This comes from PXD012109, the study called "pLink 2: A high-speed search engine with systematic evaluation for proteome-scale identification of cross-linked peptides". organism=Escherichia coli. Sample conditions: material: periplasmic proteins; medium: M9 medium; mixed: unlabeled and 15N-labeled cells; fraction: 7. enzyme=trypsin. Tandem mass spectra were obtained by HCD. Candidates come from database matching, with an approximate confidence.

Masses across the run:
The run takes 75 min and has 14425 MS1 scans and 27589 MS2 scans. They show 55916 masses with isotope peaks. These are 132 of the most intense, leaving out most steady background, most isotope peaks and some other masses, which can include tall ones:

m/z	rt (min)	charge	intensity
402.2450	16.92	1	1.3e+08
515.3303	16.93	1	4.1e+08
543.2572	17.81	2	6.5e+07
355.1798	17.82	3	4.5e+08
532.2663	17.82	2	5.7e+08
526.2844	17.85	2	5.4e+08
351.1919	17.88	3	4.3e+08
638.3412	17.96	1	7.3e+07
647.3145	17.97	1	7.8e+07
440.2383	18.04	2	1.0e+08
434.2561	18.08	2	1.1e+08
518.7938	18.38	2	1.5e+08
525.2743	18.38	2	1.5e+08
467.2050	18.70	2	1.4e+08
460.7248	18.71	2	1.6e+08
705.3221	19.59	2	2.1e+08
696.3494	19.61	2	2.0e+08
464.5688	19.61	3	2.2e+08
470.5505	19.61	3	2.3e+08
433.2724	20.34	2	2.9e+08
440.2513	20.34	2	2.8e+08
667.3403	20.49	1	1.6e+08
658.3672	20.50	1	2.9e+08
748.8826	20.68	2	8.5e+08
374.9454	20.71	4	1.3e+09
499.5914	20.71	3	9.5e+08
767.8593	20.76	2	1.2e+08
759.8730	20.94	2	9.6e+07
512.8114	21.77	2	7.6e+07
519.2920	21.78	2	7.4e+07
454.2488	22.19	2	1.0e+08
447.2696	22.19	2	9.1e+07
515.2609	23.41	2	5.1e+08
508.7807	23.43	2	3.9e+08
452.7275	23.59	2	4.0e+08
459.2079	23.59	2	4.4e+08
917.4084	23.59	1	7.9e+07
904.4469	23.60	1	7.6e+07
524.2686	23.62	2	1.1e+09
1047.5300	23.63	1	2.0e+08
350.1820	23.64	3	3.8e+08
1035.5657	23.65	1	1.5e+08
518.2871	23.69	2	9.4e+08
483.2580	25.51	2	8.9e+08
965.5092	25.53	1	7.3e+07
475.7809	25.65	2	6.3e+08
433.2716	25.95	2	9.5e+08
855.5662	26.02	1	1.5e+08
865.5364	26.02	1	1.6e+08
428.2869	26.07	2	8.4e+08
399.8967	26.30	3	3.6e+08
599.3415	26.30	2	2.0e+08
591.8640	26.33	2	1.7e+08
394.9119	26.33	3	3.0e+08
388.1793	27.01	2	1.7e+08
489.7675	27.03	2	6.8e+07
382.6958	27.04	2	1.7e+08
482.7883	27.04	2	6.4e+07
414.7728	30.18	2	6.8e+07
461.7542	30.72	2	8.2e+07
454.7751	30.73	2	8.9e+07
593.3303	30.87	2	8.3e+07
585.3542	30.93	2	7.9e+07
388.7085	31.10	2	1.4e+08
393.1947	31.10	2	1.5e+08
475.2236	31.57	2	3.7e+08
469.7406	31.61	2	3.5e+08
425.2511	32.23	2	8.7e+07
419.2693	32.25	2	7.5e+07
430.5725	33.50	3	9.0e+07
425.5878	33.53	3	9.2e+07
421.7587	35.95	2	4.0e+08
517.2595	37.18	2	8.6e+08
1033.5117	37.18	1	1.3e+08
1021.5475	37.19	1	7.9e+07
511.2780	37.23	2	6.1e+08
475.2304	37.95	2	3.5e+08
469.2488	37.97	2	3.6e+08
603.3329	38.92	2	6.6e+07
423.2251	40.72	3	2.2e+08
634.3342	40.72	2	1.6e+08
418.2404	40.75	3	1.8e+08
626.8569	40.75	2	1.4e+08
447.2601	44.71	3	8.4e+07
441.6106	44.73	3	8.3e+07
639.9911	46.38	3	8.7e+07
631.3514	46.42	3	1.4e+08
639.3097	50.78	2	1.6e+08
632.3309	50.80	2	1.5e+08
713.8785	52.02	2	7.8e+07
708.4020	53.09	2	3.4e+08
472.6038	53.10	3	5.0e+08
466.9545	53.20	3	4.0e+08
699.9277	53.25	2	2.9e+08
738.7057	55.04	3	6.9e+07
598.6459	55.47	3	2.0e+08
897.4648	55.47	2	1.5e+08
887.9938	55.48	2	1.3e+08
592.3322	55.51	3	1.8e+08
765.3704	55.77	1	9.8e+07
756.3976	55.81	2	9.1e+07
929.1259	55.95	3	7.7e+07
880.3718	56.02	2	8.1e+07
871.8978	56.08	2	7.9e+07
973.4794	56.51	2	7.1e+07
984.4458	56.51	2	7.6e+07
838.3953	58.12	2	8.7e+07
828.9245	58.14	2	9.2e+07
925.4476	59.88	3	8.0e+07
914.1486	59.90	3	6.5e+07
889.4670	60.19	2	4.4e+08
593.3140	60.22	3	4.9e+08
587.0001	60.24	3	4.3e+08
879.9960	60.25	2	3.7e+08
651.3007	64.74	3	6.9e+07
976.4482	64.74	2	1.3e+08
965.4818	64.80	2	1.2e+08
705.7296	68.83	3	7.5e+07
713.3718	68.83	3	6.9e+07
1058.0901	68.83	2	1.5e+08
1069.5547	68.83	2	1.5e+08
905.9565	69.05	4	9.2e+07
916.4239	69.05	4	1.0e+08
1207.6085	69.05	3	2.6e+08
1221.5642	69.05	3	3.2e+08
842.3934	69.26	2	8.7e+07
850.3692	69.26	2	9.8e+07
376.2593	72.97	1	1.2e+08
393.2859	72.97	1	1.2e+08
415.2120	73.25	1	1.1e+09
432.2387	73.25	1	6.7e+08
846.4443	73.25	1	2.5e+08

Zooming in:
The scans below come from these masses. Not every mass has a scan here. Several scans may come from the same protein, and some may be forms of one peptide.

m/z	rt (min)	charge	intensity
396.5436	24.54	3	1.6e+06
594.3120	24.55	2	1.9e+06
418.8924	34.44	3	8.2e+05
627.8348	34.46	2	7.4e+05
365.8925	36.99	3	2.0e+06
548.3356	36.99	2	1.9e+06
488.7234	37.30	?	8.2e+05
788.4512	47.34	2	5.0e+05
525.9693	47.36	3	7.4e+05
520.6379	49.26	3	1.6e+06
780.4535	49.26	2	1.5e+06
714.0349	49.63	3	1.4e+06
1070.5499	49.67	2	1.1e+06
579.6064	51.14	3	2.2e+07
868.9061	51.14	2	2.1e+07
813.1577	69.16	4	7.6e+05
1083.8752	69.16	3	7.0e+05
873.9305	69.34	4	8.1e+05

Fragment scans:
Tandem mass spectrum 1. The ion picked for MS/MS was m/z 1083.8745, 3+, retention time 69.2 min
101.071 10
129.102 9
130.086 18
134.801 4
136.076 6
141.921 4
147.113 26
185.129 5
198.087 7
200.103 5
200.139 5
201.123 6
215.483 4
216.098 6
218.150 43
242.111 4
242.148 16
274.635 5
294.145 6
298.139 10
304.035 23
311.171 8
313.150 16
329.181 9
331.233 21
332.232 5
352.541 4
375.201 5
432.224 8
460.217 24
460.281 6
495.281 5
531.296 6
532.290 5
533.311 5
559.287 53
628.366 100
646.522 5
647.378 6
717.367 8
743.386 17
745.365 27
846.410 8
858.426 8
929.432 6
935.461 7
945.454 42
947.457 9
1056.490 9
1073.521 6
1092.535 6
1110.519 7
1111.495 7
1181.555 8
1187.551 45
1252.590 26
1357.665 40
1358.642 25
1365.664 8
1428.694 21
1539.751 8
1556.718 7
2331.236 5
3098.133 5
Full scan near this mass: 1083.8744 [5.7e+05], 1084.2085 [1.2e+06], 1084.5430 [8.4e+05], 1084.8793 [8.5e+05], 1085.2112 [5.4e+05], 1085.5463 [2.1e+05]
ID: PSGAFVWTTYAALQSLQAGLNQSDDPAEIAK
Confidence: 0.99
From: Leu/Ile/Val-binding protein (livJ, P0AD98)
Fragment matches: imm(Q) = 101.071; y1-H2O+ = 129.102; y1-NH3+ = 130.086; imm(Y) = 136.076; y1+ = 147.113; int AL = 185.129; int QS-H2O = 198.087; int QA = 200.103; y2-H2O+ = 200.139; y2-NH3+ = 201.123; int QS = 216.098; y2+ = 218.150; b3+ = 242.111; int LQ = 242.148; int PAE = 298.139; int LQS-H2O = 311.171; b4+ = 313.150; int LQS = 329.181; y3+ = 331.233; int GAFV = 375.201; a5+ = 432.224; b5+ = 460.217; y4+ = 460.281; b6+ = 559.287; y6+ = 628.366; a7+ = 717.367; y7+ = 743.386; b7+ = 745.365; b8+ = 846.410; y8+ = 858.426; y9+ = 945.454; b9+ = 947.457; y10-NH3+ = 1056.490; y10+ = 1073.521; b10-H2O+ = 1092.535; b10+ = 1110.519; b11+ = 1181.555; y11+ = 1187.551; b12+ = 1252.590; y13+ = 1357.665; b13+ = 1365.664; y14+ = 1428.694; y15-NH3+ = 1539.751

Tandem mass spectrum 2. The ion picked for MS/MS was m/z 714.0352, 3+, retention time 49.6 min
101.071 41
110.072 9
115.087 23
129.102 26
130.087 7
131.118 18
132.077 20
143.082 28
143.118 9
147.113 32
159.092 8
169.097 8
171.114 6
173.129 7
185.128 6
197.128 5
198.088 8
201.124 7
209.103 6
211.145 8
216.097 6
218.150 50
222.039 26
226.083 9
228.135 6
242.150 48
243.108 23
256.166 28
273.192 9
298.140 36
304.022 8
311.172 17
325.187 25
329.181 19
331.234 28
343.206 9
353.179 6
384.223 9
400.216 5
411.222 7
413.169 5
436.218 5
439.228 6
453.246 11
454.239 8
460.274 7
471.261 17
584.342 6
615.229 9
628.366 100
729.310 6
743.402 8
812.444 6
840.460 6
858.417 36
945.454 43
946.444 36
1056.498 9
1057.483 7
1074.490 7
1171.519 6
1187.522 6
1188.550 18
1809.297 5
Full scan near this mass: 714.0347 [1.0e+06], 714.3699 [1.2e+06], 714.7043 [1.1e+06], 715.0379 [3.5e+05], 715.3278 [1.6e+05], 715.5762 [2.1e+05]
Against scan 1, this peptide measures about 1109.52 Da lighter. The peaks in common include scan 1's y1+, y2+, y3+, y4+, y6+, y7+, y8+ and y9+.
ID: AALQSLQAGLNQSDDPAEIAK
Confidence: 0.99
From: Leu/Ile/Val-binding protein (livJ, P0AD98)
Fragment matches: imm(Q) = 101.071; a2+ = 115.087; y1-H2O+ = 129.102; y1-NH3+ = 130.087; b2+ = 143.082; int GL-CO = 143.118; y1+ = 147.113; int PA = 169.097; int GL = 171.114; int AL = 185.128; int QS-H2O = 198.088; y2-NH3+ = 201.124; int QS = 216.097; y2+ = 218.150; int LN = 228.135; int LQ = 242.150; int NQ = 243.108; b3+ = 256.166; int PAE = 298.140; int LQS-H2O = 311.172; int LQS = 329.181; y3+ = 331.234; b4+ = 384.223; int ALQS = 400.216; int PAEI = 411.222; int DPAE = 413.169; b5-H2O+ = 453.246; y4+ = 460.274; b5+ = 471.261; b6+ = 584.342; y6+ = 628.366; y7+ = 743.402; b9+ = 840.460; y8+ = 858.417; y9+ = 945.454; y10-NH3+ = 1056.498

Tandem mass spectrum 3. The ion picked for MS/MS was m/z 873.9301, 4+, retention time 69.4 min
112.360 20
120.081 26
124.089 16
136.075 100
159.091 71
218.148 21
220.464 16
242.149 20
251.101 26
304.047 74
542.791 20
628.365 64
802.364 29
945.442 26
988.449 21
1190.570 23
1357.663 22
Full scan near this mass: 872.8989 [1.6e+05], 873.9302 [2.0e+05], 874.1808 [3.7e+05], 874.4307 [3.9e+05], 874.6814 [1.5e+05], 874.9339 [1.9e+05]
Against scan 1, the neutral mass is about 243.09 Da heavier. The peaks in common include that scan's y2+, y6+, y9+ and y13+. Shifted by that mass: scan 1's b6+ to 802.364 (b8+ here), b7+ to 988.449 (b9+ here), b9+ to 1190.570 (b11+ here).
ID: QDPSGAFVWTTYAALQSLQAGLNQSDDPAEIAK
Confidence: 0.60
From: Leu/Ile/Val-binding protein (livJ, P0AD98), if the peptide is right
Fragment matches: imm(F) = 120.081; imm(Y) = 136.075; imm(W) = 159.091; y2+ = 218.148; int LQ = 242.149; y6+ = 628.365; b8+ = 802.364; y9+ = 945.442; b9+ = 988.449; b11+ = 1190.570; y13+ = 1357.663

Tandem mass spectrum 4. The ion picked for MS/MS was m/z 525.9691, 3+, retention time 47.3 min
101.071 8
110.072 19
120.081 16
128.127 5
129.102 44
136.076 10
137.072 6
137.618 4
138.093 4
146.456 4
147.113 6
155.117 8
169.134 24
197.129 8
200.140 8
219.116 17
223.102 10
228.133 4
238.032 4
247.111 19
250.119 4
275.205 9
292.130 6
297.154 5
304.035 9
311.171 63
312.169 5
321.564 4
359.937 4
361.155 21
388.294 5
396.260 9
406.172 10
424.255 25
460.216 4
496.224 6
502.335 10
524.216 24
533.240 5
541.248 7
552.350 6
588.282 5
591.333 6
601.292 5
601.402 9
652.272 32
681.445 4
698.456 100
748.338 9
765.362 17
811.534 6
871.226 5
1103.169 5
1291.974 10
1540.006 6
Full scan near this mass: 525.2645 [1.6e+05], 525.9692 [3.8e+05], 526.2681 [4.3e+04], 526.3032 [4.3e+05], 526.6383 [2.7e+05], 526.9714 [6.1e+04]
ID: M(ox)VNYQLIPVNLKK
Confidence: 0.99
From: Protein UshA (ushA, P07024)
Fragment matches: imm(Q) = 101.071; y1-H2O+ = 129.102; imm(Y) = 136.076; y1+ = 147.113; int PV-CO = 169.134; int PV = 197.129; int NL-CO = 200.140; a2+ = 219.116; int NL = 228.133; b2+ = 247.111; y2+ = 275.205; int YQ = 292.130; b3-CH4SO+ = 297.154; int PVN = 311.171; b3+ = 361.155; y3+ = 388.294; int NYQ = 406.172; int IPVN = 424.255; b4-CH4SO+ = 460.216; a4+ = 496.224; y4+ = 502.335; b4+ = 524.216; int PVNLK = 552.350; b5-CH4SO+ = 588.282; y5+ = 601.402; b5+ = 652.272; y6+ = 698.456; b6-NH3+ = 748.338; b6+ = 765.362; y7+ = 811.534

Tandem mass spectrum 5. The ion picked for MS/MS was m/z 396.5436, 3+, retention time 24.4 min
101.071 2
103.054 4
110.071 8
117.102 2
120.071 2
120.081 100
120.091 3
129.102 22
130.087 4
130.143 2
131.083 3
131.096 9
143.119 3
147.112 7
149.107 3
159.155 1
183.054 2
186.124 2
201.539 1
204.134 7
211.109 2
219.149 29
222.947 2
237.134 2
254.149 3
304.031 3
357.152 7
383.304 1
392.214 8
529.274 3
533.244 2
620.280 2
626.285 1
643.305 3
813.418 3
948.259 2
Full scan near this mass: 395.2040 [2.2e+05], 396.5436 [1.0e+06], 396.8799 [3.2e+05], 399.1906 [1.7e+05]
ID: FVQGLNHSTGK
Confidence: 0.99
From: Glycerophosphodiester phosphodiesterase, periplasmic (glpQ, P09394)
Fragment matches: imm(Q) = 101.071; imm(H) = 110.071; imm(F) = 120.081; y1-H2O+ = 129.102; y1-NH3+ = 130.087; y1+ = 147.112; y2-H2O+ = 186.124; y2+ = 204.134; a2+ = 219.149; y4+ = 392.214; y5+ = 529.274; y6-NH3+ = 626.285; y8+ = 813.418

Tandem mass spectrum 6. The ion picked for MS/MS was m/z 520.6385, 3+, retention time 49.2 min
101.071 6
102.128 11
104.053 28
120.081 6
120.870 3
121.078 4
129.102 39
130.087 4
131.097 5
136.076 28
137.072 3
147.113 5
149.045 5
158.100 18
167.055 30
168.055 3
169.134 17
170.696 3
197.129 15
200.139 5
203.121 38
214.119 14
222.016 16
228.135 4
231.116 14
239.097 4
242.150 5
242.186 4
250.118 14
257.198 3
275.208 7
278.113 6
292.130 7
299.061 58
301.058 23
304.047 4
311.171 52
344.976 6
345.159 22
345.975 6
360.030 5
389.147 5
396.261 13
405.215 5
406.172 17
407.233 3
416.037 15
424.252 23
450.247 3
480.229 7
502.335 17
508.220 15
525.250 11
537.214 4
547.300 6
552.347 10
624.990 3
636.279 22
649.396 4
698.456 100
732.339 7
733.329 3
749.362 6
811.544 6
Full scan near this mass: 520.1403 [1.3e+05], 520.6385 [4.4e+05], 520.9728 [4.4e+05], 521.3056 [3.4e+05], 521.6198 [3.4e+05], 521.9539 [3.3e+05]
Compared with scan 4, the neutral mass is about 15.99 Da lighter. The peaks in common include scan 4's y1+, y2+, y4+, y6+ and y7+. Moved by the same mass: that scan's b2+ to 231.116, b3+ to 345.159, b4+ to 508.220, b5+ to 636.279, b6+ to 749.362.
ID: MVNYQLIPVNLKK
Confidence: 0.99
From: Protein UshA (ushA, P07024)
Fragment matches: imm(Q) = 101.071; imm(M) = 104.053; y1-H2O+ = 129.102; y1-NH3+ = 130.087; imm(Y) = 136.076; y1+ = 147.113; a2+ = 203.121; b2+ = 231.116; y2-H2O+ = 257.198; y2+ = 275.208; int PVN = 311.171; b3+ = 345.159; int YQL = 405.215; int NYQ = 406.172; int IPVN = 424.252; a4+ = 480.229; y4+ = 502.335; b4+ = 508.220; int PVNLK = 552.347; b5+ = 636.279; y6+ = 698.456; b6-NH3+ = 732.339; b6+ = 749.362; y7+ = 811.544

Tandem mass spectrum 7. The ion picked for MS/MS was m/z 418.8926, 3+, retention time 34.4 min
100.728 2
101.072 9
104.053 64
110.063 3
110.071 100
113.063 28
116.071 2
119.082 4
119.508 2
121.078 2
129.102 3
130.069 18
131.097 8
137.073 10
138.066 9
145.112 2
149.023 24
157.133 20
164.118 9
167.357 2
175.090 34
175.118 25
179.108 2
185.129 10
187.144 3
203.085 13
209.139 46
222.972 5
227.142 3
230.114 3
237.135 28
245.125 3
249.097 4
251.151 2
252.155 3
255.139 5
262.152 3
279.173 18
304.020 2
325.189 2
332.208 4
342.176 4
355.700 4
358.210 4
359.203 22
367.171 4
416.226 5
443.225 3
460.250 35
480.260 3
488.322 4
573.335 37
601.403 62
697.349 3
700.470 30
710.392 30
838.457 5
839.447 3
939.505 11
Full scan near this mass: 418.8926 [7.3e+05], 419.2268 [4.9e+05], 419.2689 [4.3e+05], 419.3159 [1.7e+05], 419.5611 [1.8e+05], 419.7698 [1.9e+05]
ID: MALTQHLTPSR
Confidence: 0.99
From: Cysteine desulfuration protein SufE (sufE, Q7ADI5)
Fragment matches: imm(Q) = 101.072; imm(M) = 104.053; imm(H) = 110.071; int AL-CO = 157.133; a2+ = 175.090; y1+ = 175.118; int AL = 185.129; b2+ = 203.085; int TQ = 230.114; y2-NH3+ = 245.125; int HL = 251.151; y2+ = 262.152; y3-NH3+ = 342.176; y6++ = 355.700; y3+ = 359.203; int TQH = 367.171; y4-NH3+ = 443.225; y4+ = 460.250; int LTQH = 480.260; y5+ = 573.335; y6+ = 710.392; y7+ = 838.457; y8+ = 939.505

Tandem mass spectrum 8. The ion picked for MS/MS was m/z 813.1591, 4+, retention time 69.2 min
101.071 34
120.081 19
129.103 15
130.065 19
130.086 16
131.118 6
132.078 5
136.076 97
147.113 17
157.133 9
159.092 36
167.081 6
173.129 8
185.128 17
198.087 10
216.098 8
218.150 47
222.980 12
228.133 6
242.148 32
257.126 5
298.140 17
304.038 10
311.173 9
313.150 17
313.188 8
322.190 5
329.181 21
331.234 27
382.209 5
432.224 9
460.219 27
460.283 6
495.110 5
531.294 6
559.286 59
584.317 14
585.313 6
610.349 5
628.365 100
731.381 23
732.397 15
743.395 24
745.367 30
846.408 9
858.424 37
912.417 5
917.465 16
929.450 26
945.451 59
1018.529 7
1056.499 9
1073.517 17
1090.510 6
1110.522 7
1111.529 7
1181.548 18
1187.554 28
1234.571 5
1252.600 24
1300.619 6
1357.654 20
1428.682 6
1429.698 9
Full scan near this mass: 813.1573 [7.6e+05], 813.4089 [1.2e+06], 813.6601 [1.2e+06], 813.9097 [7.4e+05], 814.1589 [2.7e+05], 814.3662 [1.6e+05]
The same neutral mass as scan 1, in a different charge state and at about the same time. Shared peaks include scan 1's y6+, y7+, y8+, y9+, y10+, y11+, y13+ and y14+.
ID: PSGAFVWTTYAALQSLQAGLNQSDDPAEIAK
Confidence: 0.99
From: Leu/Ile/Val-binding protein (livJ, P0AD98)
Fragment matches: imm(Q) = 101.071; imm(F) = 120.081; y1-H2O+ = 129.103; y1-NH3+ = 130.086; imm(Y) = 136.076; y1+ = 147.113; int AL-CO = 157.133; imm(W) = 159.092; b2-H2O+ = 167.081; int AL = 185.128; int QS-H2O = 198.087; int QS = 216.098; y2+ = 218.150; int LN = 228.133; int LQ = 242.148; int QAG = 257.126; int PAE = 298.140; int LQS-H2O = 311.173; b4+ = 313.150; int ALQ = 313.188; int LQS = 329.181; y3+ = 331.234; a5+ = 432.224; b5+ = 460.219; a6+ = 531.294; b6+ = 559.286; y6-H2O+ = 610.349; y6+ = 628.365; y7+ = 743.395; b7+ = 745.367; b8+ = 846.408; y8+ = 858.424; b9-H2O+ = 929.450; y9+ = 945.451; y10+ = 1073.517; b10+ = 1110.522; b10+ iso1 = 1111.529; b11+ = 1181.548; y11+ = 1187.554; b12-H2O+ = 1234.571; b12+ = 1252.600; y12+ = 1300.619; y13+ = 1357.654; y14+ = 1428.682

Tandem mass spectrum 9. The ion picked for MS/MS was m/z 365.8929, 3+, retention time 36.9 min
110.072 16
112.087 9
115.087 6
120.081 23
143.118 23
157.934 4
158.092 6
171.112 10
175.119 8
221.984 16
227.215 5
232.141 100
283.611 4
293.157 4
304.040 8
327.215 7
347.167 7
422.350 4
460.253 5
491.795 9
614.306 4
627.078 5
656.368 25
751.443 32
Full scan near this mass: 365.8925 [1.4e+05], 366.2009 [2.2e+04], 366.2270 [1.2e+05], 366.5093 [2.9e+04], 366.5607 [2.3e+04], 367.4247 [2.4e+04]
ID: IGIRPVIDGR
Confidence: 0.99
From: L-fucose isomerase (fucI, Q8X6R5)
Fragment matches: imm(R-NH3) = 112.087; a2+ = 143.118; y1-NH3+ = 158.092; b2+ = 171.112; y1+ = 175.119; y2+ = 232.141; int GIR = 327.215; y3+ = 347.167; y4+ = 460.253; y9++ = 491.795; y6+ = 656.368

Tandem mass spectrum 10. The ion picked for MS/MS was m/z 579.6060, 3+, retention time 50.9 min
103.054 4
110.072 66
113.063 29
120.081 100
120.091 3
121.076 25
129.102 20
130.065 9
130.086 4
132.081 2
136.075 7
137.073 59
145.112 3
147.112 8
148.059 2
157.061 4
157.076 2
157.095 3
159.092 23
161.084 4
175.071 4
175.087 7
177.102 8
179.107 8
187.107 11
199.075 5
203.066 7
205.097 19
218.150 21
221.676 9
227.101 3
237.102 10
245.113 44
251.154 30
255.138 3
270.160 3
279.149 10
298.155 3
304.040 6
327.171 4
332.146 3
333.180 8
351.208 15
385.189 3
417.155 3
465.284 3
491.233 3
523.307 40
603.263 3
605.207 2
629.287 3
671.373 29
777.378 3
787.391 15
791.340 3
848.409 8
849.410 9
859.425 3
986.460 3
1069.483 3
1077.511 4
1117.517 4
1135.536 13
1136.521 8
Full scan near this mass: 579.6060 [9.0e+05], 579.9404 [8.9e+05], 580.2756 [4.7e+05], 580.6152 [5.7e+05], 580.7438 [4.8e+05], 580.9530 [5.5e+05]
ID: FGVFDWHANGTATDAK
Confidence: 0.80
From: Leu/Ile/Val-binding protein (livJ, P0AD98), if the peptide is right
Fragment matches: imm(H) = 110.072; imm(F) = 120.081; y1-H2O+ = 129.102; y1-NH3+ = 130.086; y1+ = 147.112; imm(W) = 159.092; a2+ = 177.102; b2+ = 205.097; y2+ = 218.150; y3+ = 333.180; y8+ = 777.378; y9+ = 848.409

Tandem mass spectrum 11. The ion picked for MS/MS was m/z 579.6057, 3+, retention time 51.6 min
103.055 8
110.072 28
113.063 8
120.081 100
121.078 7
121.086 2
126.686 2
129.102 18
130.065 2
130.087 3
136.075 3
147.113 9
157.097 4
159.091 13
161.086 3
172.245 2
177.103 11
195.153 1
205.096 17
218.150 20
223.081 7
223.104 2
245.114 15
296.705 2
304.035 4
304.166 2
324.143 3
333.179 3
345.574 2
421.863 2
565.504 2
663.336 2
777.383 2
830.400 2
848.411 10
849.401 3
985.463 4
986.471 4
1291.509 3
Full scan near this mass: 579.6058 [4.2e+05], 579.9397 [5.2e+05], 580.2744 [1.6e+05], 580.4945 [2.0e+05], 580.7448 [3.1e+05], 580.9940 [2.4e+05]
ID: FGVFDWHANGTATDAK
Confidence: 0.99
From: Leu/Ile/Val-binding protein (livJ, P0AD98)
Fragment matches: imm(H) = 110.072; imm(F) = 120.081; imm(F) iso1 = 121.086; y1-H2O+ = 129.102; y1-NH3+ = 130.087; y1+ = 147.113; int GV = 157.097; imm(W) = 159.091; a2+ = 177.103; b2+ = 205.096; y2+ = 218.150; b3+ = 304.166; int WH = 324.143; y3+ = 333.179; y7+ = 663.336; y8+ = 777.383; y9-H2O+ = 830.400; y9+ = 848.411; y10+ = 985.463; y10+ iso1 = 986.471

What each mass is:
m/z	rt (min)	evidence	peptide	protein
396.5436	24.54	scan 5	FVQGLNHSTGK	glpQ
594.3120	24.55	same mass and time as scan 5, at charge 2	FVQGLNHSTGK	glpQ
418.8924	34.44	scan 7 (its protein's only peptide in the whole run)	MALTQHLTPSR	sufE (rests on one peptide)
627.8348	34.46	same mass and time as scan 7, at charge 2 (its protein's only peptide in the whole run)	MALTQHLTPSR	sufE (rests on one peptide)
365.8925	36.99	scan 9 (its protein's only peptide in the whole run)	IGIRPVIDGR	fucI (rests on one peptide)
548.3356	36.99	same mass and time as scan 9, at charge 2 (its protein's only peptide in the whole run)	IGIRPVIDGR	fucI (rests on one peptide)
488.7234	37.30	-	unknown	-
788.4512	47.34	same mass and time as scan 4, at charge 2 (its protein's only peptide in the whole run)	M(ox)VNYQLIPVNLKK	ushA (rests on one peptide)
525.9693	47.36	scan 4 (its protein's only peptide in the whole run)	M(ox)VNYQLIPVNLKK	ushA (rests on one peptide)
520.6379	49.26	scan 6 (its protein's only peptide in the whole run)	MVNYQLIPVNLKK	ushA (rests on one peptide)
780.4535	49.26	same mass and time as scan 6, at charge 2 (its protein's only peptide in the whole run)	MVNYQLIPVNLKK	ushA (rests on one peptide)
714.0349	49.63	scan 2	AALQSLQAGLNQSDDPAEIAK	livJ
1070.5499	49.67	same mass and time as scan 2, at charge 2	AALQSLQAGLNQSDDPAEIAK	livJ
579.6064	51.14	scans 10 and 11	FGVFDWHANGTATDAK	livJ
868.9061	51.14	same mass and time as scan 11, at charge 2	FGVFDWHANGTATDAK	livJ
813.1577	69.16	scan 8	PSGAFVWTTYAALQSLQAGLNQSDDPAEIAK	livJ
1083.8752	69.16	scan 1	PSGAFVWTTYAALQSLQAGLNQSDDPAEIAK	livJ
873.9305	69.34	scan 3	QDPSGAFVWTTYAALQSLQAGLNQSDDPAEIAK (uncertain)	livJ, if the peptide is right

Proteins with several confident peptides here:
- Scans 1, 2, 8 and 11: 3 peptides of Leu/Ile/Val-binding protein (livJ, P0AD98). These scans cover residues 295-325 and 352-367 of its 367 residues. Scans 3 and 10 may belong here too.